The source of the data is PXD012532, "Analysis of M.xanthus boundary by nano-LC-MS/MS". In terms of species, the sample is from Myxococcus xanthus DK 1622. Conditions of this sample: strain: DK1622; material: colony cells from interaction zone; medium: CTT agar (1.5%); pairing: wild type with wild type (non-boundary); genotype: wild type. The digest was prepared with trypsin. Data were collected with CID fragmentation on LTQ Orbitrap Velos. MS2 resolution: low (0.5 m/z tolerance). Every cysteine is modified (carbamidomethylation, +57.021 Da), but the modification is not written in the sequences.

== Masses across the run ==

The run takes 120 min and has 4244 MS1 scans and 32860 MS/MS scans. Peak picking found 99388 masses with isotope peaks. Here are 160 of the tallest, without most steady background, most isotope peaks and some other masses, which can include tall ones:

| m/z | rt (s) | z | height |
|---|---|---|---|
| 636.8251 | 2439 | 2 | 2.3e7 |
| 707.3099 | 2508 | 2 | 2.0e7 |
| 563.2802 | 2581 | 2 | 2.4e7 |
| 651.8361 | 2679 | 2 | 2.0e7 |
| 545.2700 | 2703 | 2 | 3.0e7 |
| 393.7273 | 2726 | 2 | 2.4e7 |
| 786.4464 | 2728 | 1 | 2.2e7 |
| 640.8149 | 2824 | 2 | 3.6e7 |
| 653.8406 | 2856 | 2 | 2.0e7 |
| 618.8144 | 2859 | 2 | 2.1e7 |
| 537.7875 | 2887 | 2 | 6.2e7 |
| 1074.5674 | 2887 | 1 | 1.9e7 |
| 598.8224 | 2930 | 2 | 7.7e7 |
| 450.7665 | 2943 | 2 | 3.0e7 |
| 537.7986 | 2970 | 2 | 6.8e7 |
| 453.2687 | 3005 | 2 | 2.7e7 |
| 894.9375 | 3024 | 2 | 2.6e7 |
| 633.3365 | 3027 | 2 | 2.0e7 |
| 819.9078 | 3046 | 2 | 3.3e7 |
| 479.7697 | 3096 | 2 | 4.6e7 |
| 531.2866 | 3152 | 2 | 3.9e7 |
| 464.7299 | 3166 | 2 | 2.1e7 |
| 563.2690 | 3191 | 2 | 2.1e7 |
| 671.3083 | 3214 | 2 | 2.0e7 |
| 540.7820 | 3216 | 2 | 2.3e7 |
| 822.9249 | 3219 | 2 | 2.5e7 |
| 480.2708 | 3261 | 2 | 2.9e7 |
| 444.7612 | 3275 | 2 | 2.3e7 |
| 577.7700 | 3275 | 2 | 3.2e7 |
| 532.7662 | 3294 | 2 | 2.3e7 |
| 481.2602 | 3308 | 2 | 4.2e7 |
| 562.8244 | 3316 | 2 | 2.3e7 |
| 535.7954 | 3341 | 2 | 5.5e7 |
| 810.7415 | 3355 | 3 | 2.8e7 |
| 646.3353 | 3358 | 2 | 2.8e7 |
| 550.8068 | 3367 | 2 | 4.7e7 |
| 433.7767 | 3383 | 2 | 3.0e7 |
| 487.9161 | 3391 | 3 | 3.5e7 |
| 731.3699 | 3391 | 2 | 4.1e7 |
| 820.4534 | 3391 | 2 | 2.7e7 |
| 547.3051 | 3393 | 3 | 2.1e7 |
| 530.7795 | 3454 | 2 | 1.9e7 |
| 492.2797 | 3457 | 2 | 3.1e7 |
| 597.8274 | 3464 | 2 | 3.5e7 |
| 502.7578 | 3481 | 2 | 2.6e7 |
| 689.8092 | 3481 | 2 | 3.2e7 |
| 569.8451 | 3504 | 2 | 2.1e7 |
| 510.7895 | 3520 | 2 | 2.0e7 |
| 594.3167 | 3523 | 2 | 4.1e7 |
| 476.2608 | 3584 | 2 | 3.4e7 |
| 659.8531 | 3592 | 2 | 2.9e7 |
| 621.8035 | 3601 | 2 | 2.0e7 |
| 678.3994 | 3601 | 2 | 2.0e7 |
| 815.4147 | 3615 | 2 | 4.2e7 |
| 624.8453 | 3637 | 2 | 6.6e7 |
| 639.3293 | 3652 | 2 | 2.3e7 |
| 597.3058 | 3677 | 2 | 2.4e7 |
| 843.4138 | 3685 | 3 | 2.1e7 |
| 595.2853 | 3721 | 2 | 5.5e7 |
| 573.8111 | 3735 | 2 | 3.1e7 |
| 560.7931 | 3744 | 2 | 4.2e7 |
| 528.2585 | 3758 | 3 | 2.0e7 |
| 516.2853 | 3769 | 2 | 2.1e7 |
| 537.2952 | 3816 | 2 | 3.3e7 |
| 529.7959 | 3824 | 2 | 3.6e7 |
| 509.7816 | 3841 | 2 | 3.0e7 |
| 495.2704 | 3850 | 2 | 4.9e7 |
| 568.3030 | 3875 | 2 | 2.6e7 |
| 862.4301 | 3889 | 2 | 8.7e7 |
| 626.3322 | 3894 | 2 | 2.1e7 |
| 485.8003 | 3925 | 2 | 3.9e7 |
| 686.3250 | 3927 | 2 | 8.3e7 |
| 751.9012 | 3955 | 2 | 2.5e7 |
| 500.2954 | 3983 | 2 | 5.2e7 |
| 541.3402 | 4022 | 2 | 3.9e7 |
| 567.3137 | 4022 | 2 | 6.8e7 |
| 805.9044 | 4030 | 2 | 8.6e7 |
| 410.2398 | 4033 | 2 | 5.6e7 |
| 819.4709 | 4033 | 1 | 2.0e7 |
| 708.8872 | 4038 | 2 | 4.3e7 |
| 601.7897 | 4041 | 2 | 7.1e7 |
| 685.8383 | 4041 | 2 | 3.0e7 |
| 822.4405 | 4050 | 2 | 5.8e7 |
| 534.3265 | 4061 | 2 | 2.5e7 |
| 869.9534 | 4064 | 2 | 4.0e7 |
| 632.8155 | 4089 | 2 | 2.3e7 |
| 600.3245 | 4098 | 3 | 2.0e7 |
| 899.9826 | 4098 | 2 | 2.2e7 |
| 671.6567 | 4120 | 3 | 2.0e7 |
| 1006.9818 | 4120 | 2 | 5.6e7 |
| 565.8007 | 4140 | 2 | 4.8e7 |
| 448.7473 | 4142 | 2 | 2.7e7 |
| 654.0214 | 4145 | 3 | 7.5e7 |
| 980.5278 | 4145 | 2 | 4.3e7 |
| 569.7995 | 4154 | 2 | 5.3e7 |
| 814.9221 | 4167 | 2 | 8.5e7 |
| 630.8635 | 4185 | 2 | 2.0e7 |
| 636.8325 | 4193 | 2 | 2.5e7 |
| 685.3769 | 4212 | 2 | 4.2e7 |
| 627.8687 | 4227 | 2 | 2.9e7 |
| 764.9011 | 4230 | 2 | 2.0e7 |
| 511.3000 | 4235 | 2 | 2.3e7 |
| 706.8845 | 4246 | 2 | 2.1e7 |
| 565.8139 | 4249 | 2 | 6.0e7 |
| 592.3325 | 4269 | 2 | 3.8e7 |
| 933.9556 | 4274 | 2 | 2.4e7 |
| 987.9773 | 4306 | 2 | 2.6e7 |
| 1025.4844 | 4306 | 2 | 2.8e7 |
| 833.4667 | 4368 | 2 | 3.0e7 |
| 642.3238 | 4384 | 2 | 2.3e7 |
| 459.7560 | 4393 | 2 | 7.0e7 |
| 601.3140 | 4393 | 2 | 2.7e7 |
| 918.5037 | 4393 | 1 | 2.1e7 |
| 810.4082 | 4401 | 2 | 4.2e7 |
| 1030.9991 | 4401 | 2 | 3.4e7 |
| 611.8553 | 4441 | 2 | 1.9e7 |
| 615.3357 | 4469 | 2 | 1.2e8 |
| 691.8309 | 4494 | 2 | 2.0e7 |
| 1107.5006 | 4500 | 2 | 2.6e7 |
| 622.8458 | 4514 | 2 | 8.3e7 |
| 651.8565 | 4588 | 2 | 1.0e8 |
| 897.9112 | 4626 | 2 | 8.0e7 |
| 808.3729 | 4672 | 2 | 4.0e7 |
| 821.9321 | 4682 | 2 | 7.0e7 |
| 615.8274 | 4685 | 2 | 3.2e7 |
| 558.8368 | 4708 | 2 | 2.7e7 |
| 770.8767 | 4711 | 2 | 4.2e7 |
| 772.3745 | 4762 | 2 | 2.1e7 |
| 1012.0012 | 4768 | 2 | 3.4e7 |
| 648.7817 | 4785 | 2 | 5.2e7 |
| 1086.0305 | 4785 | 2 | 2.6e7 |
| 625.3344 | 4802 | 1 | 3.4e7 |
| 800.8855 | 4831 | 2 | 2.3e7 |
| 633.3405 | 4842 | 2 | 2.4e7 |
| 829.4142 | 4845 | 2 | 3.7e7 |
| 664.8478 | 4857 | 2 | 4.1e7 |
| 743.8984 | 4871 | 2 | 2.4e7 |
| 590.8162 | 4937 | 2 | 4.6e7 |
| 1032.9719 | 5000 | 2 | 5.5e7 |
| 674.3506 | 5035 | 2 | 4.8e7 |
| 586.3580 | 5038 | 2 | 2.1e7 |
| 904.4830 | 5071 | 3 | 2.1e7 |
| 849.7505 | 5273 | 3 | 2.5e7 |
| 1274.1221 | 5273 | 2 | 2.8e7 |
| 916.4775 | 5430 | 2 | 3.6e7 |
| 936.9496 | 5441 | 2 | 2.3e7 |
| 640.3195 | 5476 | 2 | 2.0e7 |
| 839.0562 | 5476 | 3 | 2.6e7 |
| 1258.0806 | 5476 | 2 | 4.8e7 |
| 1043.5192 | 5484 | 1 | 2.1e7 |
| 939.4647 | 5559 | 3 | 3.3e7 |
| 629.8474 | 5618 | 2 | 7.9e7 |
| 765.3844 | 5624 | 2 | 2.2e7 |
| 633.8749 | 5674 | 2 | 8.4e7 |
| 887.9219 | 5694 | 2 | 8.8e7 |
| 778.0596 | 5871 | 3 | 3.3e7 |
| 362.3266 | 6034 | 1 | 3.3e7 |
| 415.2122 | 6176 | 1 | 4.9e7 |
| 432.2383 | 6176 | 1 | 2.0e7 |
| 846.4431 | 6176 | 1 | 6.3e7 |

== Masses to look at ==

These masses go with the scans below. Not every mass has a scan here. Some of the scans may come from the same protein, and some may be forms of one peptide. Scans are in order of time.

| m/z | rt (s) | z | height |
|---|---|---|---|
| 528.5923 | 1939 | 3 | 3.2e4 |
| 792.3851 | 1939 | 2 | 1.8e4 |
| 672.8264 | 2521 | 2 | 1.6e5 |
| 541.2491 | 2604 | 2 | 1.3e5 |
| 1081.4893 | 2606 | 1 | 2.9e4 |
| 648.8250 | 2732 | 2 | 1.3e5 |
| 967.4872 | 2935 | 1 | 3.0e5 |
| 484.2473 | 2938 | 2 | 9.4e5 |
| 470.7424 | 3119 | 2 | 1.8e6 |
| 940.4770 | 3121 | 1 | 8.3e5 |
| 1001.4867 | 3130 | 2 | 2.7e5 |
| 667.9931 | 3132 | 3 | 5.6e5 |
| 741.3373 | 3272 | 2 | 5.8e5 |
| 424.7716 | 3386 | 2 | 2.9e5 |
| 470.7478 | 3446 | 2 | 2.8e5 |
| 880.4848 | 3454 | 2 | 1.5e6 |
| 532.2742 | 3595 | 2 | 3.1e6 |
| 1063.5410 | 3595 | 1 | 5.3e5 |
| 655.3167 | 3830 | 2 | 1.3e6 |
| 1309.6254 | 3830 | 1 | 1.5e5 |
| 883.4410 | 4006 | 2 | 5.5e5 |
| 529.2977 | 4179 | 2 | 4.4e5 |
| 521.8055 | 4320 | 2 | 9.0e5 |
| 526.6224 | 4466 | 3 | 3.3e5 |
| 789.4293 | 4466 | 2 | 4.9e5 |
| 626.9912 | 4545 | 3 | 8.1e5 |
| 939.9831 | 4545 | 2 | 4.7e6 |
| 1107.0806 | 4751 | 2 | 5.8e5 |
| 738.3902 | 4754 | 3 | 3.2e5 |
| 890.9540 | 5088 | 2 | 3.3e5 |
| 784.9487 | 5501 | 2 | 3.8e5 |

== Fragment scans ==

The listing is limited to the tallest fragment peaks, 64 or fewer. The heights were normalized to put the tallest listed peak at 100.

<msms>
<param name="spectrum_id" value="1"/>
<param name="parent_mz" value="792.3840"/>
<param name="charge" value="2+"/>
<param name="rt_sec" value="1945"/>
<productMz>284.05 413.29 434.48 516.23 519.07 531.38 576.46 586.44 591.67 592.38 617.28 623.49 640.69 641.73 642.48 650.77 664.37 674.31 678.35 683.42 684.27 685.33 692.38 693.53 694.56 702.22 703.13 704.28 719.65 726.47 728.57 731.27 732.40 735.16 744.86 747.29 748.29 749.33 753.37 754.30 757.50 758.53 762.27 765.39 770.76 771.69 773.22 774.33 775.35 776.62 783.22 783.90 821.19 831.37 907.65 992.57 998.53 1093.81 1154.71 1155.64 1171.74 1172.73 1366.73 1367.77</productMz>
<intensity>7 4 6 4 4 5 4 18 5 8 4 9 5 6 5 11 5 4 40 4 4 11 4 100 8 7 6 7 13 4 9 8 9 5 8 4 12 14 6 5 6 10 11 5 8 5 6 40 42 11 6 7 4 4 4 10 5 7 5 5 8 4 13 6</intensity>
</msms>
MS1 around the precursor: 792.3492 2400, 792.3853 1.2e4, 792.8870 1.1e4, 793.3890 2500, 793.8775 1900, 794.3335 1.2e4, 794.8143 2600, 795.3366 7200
Interpretation: PADEPSRPAATGSEAK
Match confidence: confident, 99%
Other candidates: n/a
Source protein: Probable cation:acetate symporter ActP (MXAN_5858, Q1D028)
Annotated peaks: 284.05 = b3; 413.29 = b4; 586.44 = y12++; 592.38 = y6; 650.77 = y13++; 719.65 = b15++; 753.37 = b7; 992.57 = b10; 1154.71 = y12-NH3; 1171.74 = y12; 1172.73 = y12 iso1; 1366.73 = b14; 1367.77 = b14 iso1

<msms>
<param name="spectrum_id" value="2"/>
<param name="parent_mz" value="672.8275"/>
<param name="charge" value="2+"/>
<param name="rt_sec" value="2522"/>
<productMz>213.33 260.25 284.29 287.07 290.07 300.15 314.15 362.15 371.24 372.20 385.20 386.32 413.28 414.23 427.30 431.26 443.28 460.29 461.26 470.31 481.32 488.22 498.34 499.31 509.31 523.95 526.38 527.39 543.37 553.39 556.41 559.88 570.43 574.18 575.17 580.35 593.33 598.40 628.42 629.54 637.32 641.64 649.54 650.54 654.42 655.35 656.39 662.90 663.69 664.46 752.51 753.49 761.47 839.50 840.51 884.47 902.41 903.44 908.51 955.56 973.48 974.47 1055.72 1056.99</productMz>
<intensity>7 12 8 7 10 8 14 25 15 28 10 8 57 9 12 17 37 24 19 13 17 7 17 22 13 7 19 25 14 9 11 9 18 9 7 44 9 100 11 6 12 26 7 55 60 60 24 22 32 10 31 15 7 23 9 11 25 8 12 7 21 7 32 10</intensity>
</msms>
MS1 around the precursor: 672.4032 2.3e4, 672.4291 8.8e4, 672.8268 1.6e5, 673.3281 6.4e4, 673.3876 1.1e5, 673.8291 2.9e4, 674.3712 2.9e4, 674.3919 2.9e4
Interpretation: CESESPVIAPQK
Match confidence: confident, 99%
Other candidates: n/a
Source protein: Lipoprotein (MXAN_3992, Q1D5A1)
Annotated peaks: 290.07 = b2; 372.20 = y3; 443.28 = y4; 488.22 = b4-H2O; 556.41 = y5; 655.35 = y6; 656.39 = y6 iso1; 663.69 = prec-H2O++; 752.51 = y7; 753.49 = y7 iso1; 761.47 = a7; 839.50 = y8; 840.51 = y8 iso1; 884.47 = b8-H2O; 902.41 = b8; 903.44 = b8 iso1; 955.56 = b9-H2O; 973.48 = b9; 974.47 = b9 iso1; 1055.72 = y10

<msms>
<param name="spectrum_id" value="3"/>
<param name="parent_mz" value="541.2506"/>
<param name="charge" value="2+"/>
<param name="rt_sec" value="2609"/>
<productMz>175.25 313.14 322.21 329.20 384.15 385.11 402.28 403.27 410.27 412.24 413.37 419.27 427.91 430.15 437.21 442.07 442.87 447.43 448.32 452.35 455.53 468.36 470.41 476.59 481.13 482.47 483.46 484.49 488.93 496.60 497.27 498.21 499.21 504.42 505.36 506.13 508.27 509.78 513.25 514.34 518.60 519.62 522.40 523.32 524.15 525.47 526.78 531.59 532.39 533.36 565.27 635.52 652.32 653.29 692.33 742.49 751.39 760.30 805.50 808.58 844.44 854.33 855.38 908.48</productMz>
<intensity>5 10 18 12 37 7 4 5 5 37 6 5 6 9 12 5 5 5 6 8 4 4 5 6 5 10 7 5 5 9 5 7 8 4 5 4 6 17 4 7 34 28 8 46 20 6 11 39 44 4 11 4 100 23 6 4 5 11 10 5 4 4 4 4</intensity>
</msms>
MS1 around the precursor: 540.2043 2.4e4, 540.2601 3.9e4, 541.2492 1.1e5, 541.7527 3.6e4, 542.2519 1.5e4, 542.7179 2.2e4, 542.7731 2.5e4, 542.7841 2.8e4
Interpretation: EGSGVSQDFR
Match confidence: confident, 99%
Other candidates: n/a
Source protein: Lipoprotein (MXAN_3992, Q1D5A1)
Annotated peaks: 175.25 = y1; 313.14 = b4-H2O; 322.21 = y2; 412.24 = b5-H2O; 413.37 = b5-H2O iso1; 419.27 = y3-H2O; 430.15 = b5; 437.21 = y3; 499.21 = b6-H2O; 532.39 = prec-H2O++; 565.27 = y4; 652.32 = y5; 653.29 = y5 iso1; 751.39 = y6; 760.30 = b8

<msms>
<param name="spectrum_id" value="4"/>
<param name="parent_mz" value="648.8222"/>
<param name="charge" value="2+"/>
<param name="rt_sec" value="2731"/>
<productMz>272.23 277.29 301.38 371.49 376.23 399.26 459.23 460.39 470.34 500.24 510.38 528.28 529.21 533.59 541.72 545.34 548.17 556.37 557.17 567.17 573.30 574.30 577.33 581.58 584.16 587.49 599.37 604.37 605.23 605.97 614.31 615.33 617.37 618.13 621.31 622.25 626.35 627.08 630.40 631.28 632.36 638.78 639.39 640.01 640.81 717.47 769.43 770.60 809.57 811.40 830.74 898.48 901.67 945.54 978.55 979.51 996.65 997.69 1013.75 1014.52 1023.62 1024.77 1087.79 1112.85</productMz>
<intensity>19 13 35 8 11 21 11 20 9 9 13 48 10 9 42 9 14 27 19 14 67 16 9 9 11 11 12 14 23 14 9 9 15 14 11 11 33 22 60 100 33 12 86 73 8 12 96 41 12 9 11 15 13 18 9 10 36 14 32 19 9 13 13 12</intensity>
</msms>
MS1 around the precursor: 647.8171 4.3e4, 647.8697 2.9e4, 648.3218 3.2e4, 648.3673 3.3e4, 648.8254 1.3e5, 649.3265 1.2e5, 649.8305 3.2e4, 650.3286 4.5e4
Interpretation: SPVDEPGSNLPGK
Match confidence: confident, 99%
Other candidates: n/a
Source protein: Lipoprotein (MXAN_3992, Q1D5A1)
Annotated peaks: 301.38 = y3; 399.26 = b4; 500.24 = a5; 510.38 = b5-H2O or y5-H2O; 528.28 = b5 or y5; 639.39 = prec-H2O++; 769.43 = y8 or b8; 898.48 = y9; 978.55 = b10-H2O; 979.51 = b10-NH3; 996.65 = b10; 997.69 = b10 iso1; 1013.75 = y10

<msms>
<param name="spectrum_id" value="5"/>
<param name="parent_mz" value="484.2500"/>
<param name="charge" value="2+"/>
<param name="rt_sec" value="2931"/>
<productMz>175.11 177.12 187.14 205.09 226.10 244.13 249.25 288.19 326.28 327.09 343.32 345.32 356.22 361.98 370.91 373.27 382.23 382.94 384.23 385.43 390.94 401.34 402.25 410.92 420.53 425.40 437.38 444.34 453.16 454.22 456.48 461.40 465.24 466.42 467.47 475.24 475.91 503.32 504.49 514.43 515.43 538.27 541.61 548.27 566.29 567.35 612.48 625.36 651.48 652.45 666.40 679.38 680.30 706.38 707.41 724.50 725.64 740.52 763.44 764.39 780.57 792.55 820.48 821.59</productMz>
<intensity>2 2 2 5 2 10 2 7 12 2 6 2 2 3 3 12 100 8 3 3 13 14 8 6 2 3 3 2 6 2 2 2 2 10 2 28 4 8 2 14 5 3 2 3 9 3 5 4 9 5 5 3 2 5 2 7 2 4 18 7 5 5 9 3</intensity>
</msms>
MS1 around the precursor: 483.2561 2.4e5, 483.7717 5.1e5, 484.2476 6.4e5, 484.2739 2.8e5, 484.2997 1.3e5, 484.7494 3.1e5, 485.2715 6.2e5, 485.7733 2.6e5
Interpretation: FGPYTGTPK
Match confidence: confident, 99%
Other candidates: n/a
Source protein: Membrane protein (MXAN_6083, Q1CZF5)
Annotated peaks: 177.12 = a2; 187.14 = b2-H2O; 205.09 = b2; 244.13 = y2; 373.27 = y7-H2O++; 382.23 = y7++; 384.23 = y4-H2O; 465.24 = b4; 475.24 = prec-H2O++; 503.32 = y5; 504.49 = y5 iso1; 538.27 = a5; 548.27 = b5-H2O; 566.29 = b5; 567.35 = b5 iso1; 666.40 = y6; 706.38 = b7-H2O; 707.41 = b7-H2O iso1; 724.50 = b7; 725.64 = b7 iso1; 763.44 = y7; 764.39 = y7 iso1; 820.48 = y8; 821.59 = y8 iso1

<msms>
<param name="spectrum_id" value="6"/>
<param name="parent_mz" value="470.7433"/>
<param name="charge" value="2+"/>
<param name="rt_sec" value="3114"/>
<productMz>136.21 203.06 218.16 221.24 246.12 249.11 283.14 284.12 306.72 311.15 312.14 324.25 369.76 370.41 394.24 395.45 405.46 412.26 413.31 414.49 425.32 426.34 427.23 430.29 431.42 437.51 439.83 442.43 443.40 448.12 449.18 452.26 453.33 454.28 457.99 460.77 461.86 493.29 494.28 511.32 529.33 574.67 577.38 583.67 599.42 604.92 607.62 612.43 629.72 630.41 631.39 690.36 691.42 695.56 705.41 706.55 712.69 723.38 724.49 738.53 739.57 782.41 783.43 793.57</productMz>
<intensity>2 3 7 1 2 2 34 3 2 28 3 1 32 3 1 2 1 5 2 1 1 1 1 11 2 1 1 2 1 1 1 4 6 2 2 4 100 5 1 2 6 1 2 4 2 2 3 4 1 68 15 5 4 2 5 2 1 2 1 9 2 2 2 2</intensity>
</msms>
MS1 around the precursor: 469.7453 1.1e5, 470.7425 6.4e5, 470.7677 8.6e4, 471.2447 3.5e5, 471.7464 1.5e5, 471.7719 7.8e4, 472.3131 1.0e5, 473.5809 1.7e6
Interpretation: FYTVPDAK
Match confidence: confident, 99%
Other candidates: n/a
Source protein: Probable cation:acetate symporter ActP (MXAN_5858, Q1D028)
Annotated peaks: 218.16 = y2; 283.14 = a2; 311.15 = b2; 430.29 = y4; 431.42 = y4 iso1; 461.86 = prec-H2O++; 493.29 = b4-H2O; 494.28 = b4-H2O iso1; 529.33 = y5; 612.43 = y6-H2O; 630.41 = y6; 631.39 = y6 iso1; 705.41 = b6-H2O; 706.55 = b6-H2O iso1; 723.38 = b6; 724.49 = b6 iso1

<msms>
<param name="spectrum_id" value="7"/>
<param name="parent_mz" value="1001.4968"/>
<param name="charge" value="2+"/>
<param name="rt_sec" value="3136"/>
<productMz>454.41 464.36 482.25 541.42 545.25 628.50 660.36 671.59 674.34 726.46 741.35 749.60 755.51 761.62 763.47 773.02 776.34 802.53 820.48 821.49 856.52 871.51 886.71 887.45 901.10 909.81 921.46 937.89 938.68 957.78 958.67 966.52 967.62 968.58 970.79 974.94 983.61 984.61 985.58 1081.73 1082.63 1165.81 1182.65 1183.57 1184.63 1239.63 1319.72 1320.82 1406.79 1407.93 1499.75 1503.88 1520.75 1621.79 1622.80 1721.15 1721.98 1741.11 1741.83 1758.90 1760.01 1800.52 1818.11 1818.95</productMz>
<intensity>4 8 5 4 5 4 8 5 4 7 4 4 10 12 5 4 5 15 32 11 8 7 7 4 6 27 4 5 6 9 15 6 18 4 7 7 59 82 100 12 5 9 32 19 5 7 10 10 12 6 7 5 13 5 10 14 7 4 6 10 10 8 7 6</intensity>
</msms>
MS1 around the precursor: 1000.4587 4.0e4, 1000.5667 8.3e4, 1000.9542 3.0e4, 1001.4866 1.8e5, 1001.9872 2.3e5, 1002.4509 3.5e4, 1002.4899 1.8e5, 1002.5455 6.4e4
Relative to scan 5, the neutral mass is about 1034.49 Da heavier. Shared peaks include that scan's y7. Shifted by that mass: that scan's b2 to 1239.63 (b12 here), b4 to 1499.75 (b14 here), b7 to 1758.90 (b17 here).
Interpretation: SPPVTNSHTNFGPYTGTPK
Match confidence: fairly confident, 90%
Other candidates: n/a
Source protein: Membrane protein (MXAN_6083, Q1CZF5)
Annotated peaks: 454.41 = a5; 464.36 = b5-H2O; 482.25 = b5; 541.42 = y10++; 660.36 = y12++; 763.47 = y7; 802.53 = y8-H2O or b8-H2O; 820.48 = y8 or b8; 909.81 = y17++; 921.46 = b9; 967.62 = y9; 968.58 = y9 iso1; 1081.73 = y10; 1082.63 = y10 iso1; 1182.65 = y11; 1183.57 = y11 iso1; 1239.63 = b12; 1319.72 = y12; 1320.82 = y12 iso1; 1406.79 = y13; 1407.93 = y13 iso1; 1499.75 = b14; 1520.75 = y14; 1621.79 = y15; 1741.83 = b17-NH3; 1758.90 = b17; 1760.01 = b17 iso1; 1818.11 = y17; 1818.95 = y17 iso1

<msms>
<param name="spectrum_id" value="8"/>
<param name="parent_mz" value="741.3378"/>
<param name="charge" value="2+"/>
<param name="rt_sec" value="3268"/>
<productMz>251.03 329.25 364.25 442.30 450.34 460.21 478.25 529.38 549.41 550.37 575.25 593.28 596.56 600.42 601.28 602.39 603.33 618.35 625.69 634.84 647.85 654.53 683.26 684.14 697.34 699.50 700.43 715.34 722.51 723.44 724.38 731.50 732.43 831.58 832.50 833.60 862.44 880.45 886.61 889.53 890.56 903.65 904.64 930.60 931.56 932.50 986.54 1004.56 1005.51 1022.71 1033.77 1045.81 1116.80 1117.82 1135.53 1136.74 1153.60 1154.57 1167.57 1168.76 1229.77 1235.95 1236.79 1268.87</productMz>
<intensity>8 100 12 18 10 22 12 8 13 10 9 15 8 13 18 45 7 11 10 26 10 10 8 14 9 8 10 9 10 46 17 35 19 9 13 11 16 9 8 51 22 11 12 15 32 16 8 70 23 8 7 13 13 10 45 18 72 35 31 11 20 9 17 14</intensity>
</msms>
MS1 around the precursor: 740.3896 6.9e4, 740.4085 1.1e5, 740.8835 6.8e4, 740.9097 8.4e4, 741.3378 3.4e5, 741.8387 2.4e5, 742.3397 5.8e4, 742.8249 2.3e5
Interpretation: GGVTYDGTECLPGR
Match confidence: confident, 99%
Other candidates: n/a
Source protein: Conserved domain protein (MXAN_6548, Q1CY53)
Annotated peaks: 329.25 = y3; 442.30 = y4; 450.34 = a5; 460.21 = b5-H2O; 478.25 = b5; 575.25 = b6-H2O; 593.28 = b6; 602.39 = y5; 603.33 = y5 iso1; 634.84 = y11++; 731.50 = y6; 832.50 = y7; 862.44 = b9-H2O; 880.45 = b9; 889.53 = y8; 890.56 = y8 iso1; 986.54 = y9-H2O; 1004.56 = y9; 1005.51 = y9 iso1; 1135.53 = b11-H2O; 1153.60 = b11; 1154.57 = b11 iso1; 1167.57 = y10; 1168.76 = y10 iso1

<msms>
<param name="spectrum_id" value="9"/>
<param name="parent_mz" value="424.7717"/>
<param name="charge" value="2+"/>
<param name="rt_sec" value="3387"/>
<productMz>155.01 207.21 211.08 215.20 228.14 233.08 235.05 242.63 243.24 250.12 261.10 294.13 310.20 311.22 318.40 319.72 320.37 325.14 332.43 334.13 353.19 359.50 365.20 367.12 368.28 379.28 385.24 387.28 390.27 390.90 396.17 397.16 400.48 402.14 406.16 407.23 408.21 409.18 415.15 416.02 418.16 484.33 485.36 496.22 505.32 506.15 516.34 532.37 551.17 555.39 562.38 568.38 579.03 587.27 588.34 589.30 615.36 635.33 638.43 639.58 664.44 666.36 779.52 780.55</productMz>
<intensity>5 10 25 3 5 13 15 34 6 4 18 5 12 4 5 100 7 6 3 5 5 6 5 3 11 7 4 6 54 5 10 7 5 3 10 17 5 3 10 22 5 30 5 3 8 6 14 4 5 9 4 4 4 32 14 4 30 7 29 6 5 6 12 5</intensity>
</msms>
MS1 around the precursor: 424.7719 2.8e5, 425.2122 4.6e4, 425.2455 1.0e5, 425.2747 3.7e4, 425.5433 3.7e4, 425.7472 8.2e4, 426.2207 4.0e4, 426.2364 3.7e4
Interpretation: no confident match

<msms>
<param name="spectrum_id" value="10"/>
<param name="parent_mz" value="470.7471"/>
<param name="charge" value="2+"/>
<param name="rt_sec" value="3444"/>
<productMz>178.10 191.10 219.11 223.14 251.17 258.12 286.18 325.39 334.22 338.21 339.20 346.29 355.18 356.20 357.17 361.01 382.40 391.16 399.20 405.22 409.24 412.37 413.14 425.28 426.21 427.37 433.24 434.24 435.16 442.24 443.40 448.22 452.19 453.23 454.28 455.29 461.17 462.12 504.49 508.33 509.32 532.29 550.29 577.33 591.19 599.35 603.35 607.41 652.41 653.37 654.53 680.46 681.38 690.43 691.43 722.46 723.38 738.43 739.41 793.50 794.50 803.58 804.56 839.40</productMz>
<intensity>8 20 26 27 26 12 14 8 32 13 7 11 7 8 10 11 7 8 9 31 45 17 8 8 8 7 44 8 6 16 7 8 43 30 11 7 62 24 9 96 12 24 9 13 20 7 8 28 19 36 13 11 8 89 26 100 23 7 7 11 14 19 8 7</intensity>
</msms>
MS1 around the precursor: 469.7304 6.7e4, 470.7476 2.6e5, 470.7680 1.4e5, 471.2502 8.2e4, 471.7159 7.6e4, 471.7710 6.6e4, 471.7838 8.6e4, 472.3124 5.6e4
Interpretation: FADVVAYR
Match confidence: confident, 99%
Other candidates: n/a
Source protein: Probable cation:acetate symporter ActP (MXAN_5858, Q1D028)
Annotated peaks: 191.10 = a2; 219.11 = b2; 334.22 = b3; 338.21 = y2; 391.16 = y3-H2O; 409.24 = y3; 433.24 = b4; 434.24 = b4 iso1; 508.33 = y4; 509.32 = y4 iso1; 532.29 = b5; 603.35 = b6; 607.41 = y5; 722.46 = y6; 723.38 = y6 iso1; 738.43 = a7; 793.50 = y7

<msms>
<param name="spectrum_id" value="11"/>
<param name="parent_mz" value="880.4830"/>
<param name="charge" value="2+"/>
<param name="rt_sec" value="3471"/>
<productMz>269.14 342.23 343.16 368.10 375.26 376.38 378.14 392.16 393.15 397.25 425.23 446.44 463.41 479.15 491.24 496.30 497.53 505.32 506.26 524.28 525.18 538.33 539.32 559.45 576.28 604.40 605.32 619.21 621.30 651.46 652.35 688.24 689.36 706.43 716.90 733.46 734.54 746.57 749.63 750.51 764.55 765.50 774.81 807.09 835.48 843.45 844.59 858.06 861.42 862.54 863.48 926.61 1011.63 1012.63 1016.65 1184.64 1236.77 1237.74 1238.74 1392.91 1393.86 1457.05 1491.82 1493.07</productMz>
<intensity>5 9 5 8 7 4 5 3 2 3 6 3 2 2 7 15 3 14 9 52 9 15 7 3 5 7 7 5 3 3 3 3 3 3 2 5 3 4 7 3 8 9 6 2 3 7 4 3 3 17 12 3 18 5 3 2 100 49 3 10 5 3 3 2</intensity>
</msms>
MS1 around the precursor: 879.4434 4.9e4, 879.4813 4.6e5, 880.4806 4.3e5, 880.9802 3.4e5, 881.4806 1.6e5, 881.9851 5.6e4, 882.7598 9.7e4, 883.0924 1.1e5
Interpretation: MHVGVPQPAPAVATVASK
Match confidence: confident, 99%
Other candidates: n/a
Source protein: Probable cation:acetate symporter ActP (MXAN_5858, Q1D028)
Annotated peaks: 269.14 = b2; 368.10 = b3; 397.25 = a4; 425.23 = b4; 496.30 = a5; 505.32 = y5; 524.28 = b5; 525.18 = b5 iso1; 559.45 = y6-NH3; 576.28 = y6; 621.30 = b6; 843.45 = y9; 844.59 = y9 iso1; 1011.63 = y11; 1012.63 = y11 iso1; 1184.64 = b12; 1236.77 = y13; 1237.74 = y13 iso1; 1392.91 = y15; 1393.86 = y15 iso1; 1491.82 = y16

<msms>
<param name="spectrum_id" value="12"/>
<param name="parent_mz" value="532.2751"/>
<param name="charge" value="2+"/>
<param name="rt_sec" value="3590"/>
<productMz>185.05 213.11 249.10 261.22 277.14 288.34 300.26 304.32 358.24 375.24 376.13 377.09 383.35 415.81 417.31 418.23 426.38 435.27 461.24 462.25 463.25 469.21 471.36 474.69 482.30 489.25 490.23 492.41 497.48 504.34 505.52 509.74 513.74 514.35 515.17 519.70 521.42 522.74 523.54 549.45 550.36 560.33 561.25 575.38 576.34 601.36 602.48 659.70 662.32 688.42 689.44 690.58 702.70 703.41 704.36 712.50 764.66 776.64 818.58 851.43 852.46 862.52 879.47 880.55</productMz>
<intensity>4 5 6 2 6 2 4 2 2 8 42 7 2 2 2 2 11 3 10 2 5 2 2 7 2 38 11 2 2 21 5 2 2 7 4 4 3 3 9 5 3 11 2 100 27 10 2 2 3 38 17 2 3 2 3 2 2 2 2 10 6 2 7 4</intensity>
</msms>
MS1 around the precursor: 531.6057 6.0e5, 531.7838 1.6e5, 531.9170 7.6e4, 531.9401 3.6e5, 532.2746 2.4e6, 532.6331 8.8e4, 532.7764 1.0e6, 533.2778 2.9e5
Interpretation: DPYIAESLR
Match confidence: confident, 99%
Other candidates: n/a
Source protein: Membrane protein (MXAN_6083, Q1CZF5)
Annotated peaks: 185.05 = a2; 213.11 = b2; 375.24 = y3; 376.13 = b3; 377.09 = b3 iso1; 426.38 = y7++; 461.24 = a4; 489.25 = b4; 490.23 = b4 iso1; 504.34 = y4; 505.52 = y4 iso1; 523.54 = prec-H2O++; 560.33 = b5; 561.25 = b5 iso1; 575.38 = y5; 576.34 = y5 iso1; 688.42 = y6; 689.44 = y6 iso1; 851.43 = y7; 852.46 = y7 iso1

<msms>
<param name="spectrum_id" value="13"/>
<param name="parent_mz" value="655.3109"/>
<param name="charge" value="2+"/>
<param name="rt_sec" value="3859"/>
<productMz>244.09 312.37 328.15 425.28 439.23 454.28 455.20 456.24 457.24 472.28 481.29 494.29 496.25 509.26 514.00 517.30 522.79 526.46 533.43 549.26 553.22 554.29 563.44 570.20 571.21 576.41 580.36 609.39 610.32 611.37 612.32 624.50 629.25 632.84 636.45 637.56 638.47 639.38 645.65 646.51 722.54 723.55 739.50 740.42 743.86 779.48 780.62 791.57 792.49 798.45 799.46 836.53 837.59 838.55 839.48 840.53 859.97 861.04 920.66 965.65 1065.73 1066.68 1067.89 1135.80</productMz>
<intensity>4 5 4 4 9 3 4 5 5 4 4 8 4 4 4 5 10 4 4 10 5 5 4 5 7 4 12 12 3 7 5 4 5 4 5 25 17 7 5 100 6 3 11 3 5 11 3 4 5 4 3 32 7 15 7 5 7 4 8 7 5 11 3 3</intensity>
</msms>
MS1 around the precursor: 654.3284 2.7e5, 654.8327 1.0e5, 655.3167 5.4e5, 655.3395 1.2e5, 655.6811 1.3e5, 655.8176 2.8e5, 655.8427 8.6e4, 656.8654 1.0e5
Interpretation: QDTEGGLDFTVK
Match confidence: fairly confident, 90%
Other candidates: n/a
Source protein: Membrane protein (MXAN_6083, Q1CZF5)
Annotated peaks: 244.09 = b2; 328.15 = b3-NH3; 456.24 = b4-H2O; 494.29 = y4; 570.20 = b6-H2O; 571.21 = b6-NH3; 609.39 = y5; 610.32 = y5 iso1; 646.51 = prec-H2O++; 722.54 = y6; 723.55 = y6 iso1; 779.48 = y7; 780.62 = y7 iso1; 798.45 = b8-H2O; 836.53 = y8; 837.59 = y8 iso1; 965.65 = y9; 1066.68 = y10

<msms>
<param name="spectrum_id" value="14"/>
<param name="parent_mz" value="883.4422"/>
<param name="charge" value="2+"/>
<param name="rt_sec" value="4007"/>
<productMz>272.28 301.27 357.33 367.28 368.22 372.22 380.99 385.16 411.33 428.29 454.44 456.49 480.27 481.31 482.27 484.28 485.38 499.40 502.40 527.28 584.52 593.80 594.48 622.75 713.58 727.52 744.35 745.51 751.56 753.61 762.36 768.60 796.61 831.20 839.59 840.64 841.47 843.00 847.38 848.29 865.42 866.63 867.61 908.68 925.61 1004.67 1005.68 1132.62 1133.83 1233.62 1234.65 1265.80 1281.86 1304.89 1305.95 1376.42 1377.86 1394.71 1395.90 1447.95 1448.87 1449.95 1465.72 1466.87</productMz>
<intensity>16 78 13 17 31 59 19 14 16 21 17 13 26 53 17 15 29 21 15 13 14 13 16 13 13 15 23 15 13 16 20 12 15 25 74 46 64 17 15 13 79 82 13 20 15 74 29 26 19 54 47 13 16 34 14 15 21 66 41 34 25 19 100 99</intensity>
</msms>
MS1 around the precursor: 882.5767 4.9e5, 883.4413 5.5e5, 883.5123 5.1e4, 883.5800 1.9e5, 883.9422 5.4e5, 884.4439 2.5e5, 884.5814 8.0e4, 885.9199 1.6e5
Interpretation: FNEAATQYGAEVLAPGK
Match confidence: confident, 99%
Other candidates: n/a
Source protein: Probable cation:acetate symporter ActP (MXAN_5858, Q1D028)
Annotated peaks: 301.27 = y3; 372.22 = y4; 485.38 = y5; 584.52 = y6; 713.58 = y7; 744.35 = b7-H2O; 762.36 = b7; 841.47 = y9; 1004.67 = y10; 1005.68 = y10 iso1; 1132.62 = y11; 1233.62 = y12; 1234.65 = y12 iso1; 1304.89 = y13; 1305.95 = y13 iso1; 1394.71 = b13; 1395.90 = b13 iso1; 1465.72 = b14; 1466.87 = b14 iso1

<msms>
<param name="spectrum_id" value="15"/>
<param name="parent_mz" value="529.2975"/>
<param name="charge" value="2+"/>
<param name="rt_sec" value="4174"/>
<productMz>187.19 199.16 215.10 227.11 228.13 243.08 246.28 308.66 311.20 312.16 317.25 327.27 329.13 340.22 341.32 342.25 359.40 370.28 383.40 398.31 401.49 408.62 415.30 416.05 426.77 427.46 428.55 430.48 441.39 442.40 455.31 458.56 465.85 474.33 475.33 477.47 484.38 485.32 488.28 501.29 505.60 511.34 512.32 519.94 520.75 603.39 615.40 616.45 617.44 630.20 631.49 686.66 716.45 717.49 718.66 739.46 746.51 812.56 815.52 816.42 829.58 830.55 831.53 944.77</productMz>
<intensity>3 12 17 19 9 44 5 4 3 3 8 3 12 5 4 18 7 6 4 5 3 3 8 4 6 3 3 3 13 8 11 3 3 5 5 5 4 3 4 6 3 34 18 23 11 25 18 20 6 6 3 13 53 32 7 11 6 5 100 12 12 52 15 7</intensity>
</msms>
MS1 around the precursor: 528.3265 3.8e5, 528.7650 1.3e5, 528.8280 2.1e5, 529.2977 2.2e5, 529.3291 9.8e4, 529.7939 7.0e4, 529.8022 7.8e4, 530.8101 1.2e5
Interpretation: IEVIDELAR
Match confidence: confident, 99%
Other candidates: n/a
Source protein: Phosphoserine phosphatase (serB, Q1DDC4)
Annotated peaks: 215.10 = a2; 243.08 = b2; 246.28 = y2; 342.25 = b3; 359.40 = y3; 455.31 = b4; 488.28 = y4; 603.39 = y5; 716.45 = y6; 717.49 = y6 iso1; 812.56 = b7; 815.52 = y7; 816.42 = y7 iso1

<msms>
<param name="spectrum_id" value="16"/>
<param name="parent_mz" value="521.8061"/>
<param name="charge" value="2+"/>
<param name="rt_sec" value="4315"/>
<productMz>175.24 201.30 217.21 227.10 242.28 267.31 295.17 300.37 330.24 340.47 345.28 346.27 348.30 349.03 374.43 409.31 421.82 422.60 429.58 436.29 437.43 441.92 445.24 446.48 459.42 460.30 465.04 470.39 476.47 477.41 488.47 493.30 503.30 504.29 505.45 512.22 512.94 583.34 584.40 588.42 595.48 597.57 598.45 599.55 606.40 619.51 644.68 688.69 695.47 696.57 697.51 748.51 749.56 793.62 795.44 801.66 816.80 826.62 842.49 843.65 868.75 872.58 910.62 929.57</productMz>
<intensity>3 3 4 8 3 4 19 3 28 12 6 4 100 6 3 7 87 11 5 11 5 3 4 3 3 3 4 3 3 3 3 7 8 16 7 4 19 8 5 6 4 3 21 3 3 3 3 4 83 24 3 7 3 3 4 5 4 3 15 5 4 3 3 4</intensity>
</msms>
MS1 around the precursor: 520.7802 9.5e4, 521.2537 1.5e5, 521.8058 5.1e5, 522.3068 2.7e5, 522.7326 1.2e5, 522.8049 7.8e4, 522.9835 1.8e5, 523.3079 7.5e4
Interpretation: LSFPPGVGIR
Match confidence: confident, 99%
Other candidates: n/a
Source protein: Membrane protein (MXAN_6083, Q1CZF5)
Annotated peaks: 175.24 = y1; 201.30 = b2; 330.24 = b3-H2O; 345.28 = y3; 348.30 = b3 or y7++; 421.82 = y8++; 445.24 = b4; 512.94 = prec-H2O++; 598.45 = y6; 599.55 = y6 iso1; 695.47 = y7; 696.57 = y7 iso1; 842.49 = y8; 843.65 = y8 iso1; 929.57 = y9

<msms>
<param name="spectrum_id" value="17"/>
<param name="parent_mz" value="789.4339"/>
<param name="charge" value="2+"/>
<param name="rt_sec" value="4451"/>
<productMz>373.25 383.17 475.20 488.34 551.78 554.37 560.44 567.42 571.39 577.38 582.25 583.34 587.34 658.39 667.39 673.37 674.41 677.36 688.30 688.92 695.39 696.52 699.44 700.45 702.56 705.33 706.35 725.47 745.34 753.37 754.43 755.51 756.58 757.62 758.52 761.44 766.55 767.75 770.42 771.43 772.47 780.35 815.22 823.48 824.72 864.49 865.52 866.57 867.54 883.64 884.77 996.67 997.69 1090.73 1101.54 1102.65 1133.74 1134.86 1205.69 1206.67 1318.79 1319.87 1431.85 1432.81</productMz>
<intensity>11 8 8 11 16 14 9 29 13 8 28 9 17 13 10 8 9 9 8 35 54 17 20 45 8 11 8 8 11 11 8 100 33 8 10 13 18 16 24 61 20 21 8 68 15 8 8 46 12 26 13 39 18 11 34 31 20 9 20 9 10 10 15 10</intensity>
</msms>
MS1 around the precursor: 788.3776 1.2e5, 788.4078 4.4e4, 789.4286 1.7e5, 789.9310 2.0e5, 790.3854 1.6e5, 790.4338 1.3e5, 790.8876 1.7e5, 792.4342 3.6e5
Interpretation: SDLEHLQPAVDILK
Match confidence: confident, 99%
Other candidates: n/a
Source protein: N5-carboxyaminoimidazole ribonucleotide mutase (purE, Q1D9B9)
Annotated peaks: 373.25 = y3; 488.34 = y4; 554.37 = a5; 567.42 = y10++; 582.25 = b5; 583.34 = b5 iso1; 587.34 = y5; 658.39 = y6; 667.39 = a6; 677.36 = b6-H2O; 688.30 = y12++; 695.39 = b6; 696.52 = b6 iso1; 755.51 = y7; 756.58 = y7 iso1; 780.35 = prec-H2O++; 823.48 = b7; 865.52 = y8-H2O; 866.57 = y8-NH3; 867.54 = y8-NH3 iso1; 883.64 = y8; 884.77 = y8 iso1; 996.67 = y9; 997.69 = y9 iso1; 1090.73 = b10; 1133.74 = y10; 1134.86 = y10 iso1; 1205.69 = b11; 1206.67 = b11 iso1; 1318.79 = b12; 1319.87 = b12 iso1; 1431.85 = b13; 1432.81 = b13 iso1

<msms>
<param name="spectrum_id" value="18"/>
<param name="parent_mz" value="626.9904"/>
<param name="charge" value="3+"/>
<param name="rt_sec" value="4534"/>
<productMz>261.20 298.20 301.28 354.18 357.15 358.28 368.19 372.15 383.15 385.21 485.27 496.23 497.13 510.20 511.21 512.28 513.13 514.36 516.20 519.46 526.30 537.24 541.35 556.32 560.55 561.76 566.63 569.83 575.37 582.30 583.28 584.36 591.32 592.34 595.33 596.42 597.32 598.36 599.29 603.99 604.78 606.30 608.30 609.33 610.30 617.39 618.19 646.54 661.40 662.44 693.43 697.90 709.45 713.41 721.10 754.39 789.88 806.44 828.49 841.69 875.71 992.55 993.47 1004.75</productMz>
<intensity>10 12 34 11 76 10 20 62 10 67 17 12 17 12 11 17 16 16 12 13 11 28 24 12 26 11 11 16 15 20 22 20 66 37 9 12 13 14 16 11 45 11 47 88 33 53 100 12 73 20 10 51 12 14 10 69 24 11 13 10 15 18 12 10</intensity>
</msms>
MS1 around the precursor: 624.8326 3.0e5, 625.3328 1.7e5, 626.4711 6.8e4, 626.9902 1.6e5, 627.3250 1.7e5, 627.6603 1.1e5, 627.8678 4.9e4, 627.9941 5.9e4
Against scan 14, the neutral mass is about 113.08 Da heavier. The peaks in common include scan 14's y3, y4, y5 and y7.
Interpretation: LFNEAATQYGAEVLAPGK
Match confidence: confident, 99%
Other candidates: n/a
Source protein: Probable cation:acetate symporter ActP (MXAN_5858, Q1D028)
Annotated peaks: 261.20 = b2; 301.28 = y3; 354.18 = y4-H2O; 357.15 = b3-H2O or y7++; 372.15 = y4; 485.27 = y5; 575.37 = b5; 617.39 = y12++; 697.90 = b13++; 713.41 = y7; 754.39 = b14++; 789.88 = b15++

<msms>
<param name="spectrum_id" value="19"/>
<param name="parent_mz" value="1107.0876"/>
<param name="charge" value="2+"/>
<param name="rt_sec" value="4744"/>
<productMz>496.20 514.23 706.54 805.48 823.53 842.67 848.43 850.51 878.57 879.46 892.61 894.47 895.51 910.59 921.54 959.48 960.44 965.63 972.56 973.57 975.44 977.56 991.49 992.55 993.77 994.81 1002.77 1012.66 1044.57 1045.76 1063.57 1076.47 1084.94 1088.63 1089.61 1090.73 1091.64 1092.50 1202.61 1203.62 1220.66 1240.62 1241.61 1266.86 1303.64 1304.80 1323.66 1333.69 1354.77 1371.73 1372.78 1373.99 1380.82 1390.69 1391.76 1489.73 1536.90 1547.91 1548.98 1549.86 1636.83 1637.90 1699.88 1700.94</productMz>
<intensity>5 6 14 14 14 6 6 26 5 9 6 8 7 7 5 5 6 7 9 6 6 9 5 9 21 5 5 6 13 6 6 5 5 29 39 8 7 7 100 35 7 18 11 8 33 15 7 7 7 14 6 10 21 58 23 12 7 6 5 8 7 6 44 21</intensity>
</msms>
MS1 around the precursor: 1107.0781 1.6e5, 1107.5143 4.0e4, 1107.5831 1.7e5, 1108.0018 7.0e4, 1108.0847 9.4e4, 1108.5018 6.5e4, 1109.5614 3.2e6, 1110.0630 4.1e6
Interpretation: LAVTEPLVSTPGAENGNAGFLR
Match confidence: fairly confident, 90%
Other candidates: n/a
Source protein: Lipoprotein (MXAN_3992, Q1D5A1)
Annotated peaks: 496.20 = b5-H2O; 514.23 = b5; 706.54 = b7-H2O; 805.48 = b8-H2O; 823.53 = b8; 848.43 = y8; 850.51 = y17++; 892.61 = b9-H2O; 910.59 = b9; 959.48 = y9-H2O; 960.44 = y9-NH3; 965.63 = y19++; 977.56 = y9; 1202.61 = y12; 1203.62 = y12 iso1; 1303.64 = y13; 1304.80 = y13 iso1; 1390.69 = y14; 1391.76 = y14 iso1; 1489.73 = y15; 1536.90 = b16; 1699.88 = y17; 1700.94 = y17 iso1

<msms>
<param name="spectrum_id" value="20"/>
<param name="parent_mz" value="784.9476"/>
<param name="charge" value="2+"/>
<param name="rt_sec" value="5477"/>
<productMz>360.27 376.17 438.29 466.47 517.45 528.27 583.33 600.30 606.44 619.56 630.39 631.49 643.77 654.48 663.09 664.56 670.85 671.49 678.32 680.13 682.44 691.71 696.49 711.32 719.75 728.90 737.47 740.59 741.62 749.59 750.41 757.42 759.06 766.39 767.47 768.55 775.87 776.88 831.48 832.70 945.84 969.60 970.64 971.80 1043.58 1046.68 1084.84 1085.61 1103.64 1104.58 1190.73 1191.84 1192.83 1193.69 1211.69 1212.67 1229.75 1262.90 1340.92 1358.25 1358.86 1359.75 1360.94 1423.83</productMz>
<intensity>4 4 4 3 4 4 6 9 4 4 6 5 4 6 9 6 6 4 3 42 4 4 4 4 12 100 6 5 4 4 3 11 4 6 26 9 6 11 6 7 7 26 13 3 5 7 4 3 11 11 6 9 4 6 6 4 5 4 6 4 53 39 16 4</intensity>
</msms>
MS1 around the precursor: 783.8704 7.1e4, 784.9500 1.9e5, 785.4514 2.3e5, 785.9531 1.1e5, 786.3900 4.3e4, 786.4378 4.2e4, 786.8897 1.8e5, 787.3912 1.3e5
Interpretation: LPPASGTLETLLSAAK
Match confidence: confident, 99%
Other candidates: n/a
Source protein: Phosphoserine phosphatase (serB, Q1DDC4)
Annotated peaks: 376.17 = y4; 438.29 = a5; 466.47 = b5; 606.44 = b7-H2O; 680.13 = y14++; 719.75 = y15-H2O++; 728.90 = y15++; 737.47 = b8; 776.88 = prec-NH3++; 1046.68 = y10; 1103.64 = y11; 1190.73 = y12; 1193.69 = b12; 1262.90 = b13-H2O; 1358.86 = y14; 1359.75 = y14 iso1

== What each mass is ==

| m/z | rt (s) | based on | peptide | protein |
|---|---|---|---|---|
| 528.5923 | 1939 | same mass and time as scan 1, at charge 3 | PADEPSRPAATGSEAK | Probable cation:acetate symporter ActP (Q1D028) |
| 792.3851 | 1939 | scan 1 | PADEPSRPAATGSEAK | Probable cation:acetate symporter ActP (Q1D028) |
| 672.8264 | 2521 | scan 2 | CESESPVIAPQK | Lipoprotein (Q1D5A1) |
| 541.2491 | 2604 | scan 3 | EGSGVSQDFR | Lipoprotein (Q1D5A1) |
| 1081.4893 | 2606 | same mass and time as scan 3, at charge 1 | EGSGVSQDFR | Lipoprotein (Q1D5A1) |
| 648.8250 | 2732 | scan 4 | SPVDEPGSNLPGK | Lipoprotein (Q1D5A1) |
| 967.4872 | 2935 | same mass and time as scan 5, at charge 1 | FGPYTGTPK | Membrane protein (Q1CZF5) |
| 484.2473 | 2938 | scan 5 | FGPYTGTPK | Membrane protein (Q1CZF5) |
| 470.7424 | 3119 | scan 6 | FYTVPDAK | Probable cation:acetate symporter ActP (Q1D028) |
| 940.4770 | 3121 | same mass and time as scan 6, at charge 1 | FYTVPDAK | Probable cation:acetate symporter ActP (Q1D028) |
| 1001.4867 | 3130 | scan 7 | SPPVTNSHTNFGPYTGTPK | Membrane protein (Q1CZF5) |
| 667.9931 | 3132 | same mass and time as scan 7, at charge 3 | SPPVTNSHTNFGPYTGTPK | Membrane protein (Q1CZF5) |
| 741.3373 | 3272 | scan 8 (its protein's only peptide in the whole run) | GGVTYDGTECLPGR | Conserved domain protein (Q1CY53) (rests on one peptide) |
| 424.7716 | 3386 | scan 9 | unassigned | - |
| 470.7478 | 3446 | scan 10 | FADVVAYR | Probable cation:acetate symporter ActP (Q1D028) |
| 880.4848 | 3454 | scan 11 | MHVGVPQPAPAVATVASK | Probable cation:acetate symporter ActP (Q1D028) |
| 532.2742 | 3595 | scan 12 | DPYIAESLR | Membrane protein (Q1CZF5) |
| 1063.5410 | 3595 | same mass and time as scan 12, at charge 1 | DPYIAESLR | Membrane protein (Q1CZF5) |
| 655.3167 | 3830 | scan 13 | QDTEGGLDFTVK | Membrane protein (Q1CZF5) |
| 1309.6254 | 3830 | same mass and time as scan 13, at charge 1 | QDTEGGLDFTVK | Membrane protein (Q1CZF5) |
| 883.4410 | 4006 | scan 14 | FNEAATQYGAEVLAPGK | Probable cation:acetate symporter ActP (Q1D028) |
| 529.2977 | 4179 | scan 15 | IEVIDELAR | serB |
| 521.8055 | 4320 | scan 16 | LSFPPGVGIR | Membrane protein (Q1CZF5) |
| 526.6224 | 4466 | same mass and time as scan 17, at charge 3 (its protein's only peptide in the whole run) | SDLEHLQPAVDILK | purE (rests on one peptide) |
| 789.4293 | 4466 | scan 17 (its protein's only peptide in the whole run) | SDLEHLQPAVDILK | purE (rests on one peptide) |
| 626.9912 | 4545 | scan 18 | LFNEAATQYGAEVLAPGK | Probable cation:acetate symporter ActP (Q1D028) |
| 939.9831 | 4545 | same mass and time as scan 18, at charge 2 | LFNEAATQYGAEVLAPGK | Probable cation:acetate symporter ActP (Q1D028) |
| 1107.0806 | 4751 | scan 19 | LAVTEPLVSTPGAENGNAGFLR | Lipoprotein (Q1D5A1) |
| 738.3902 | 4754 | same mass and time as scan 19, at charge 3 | LAVTEPLVSTPGAENGNAGFLR | Lipoprotein (Q1D5A1) |
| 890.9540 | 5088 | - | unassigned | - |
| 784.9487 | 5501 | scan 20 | LPPASGTLETLLSAAK | serB |

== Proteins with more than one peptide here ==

- Scans 1, 6, 10, 11, 14 and 18: 6 peptides of Probable cation:acetate symporter ActP (MXAN_5858, Q1D028). These scans cover residues 115-122, 219-236, 265-272 and 510-543 of its 544 residues.
- Scans 2, 3, 4 and 19: 4 peptides of Lipoprotein (MXAN_3992, Q1D5A1). These scans cover residues 44-68, 101-110 and 189-210 of its 426 residues.
- Scans 5, 7, 12, 13 and 16: 5 peptides of Membrane protein (MXAN_6083, Q1CZF5). These scans cover residues 2-20, 146-155, 177-188 and 402-410 of its 414 residues.
- Scans 15 and 20: 2 peptides of Phosphoserine phosphatase (serB, Q1DDC4). These scans cover residues 56-71 and 193-201 of its 399 residues.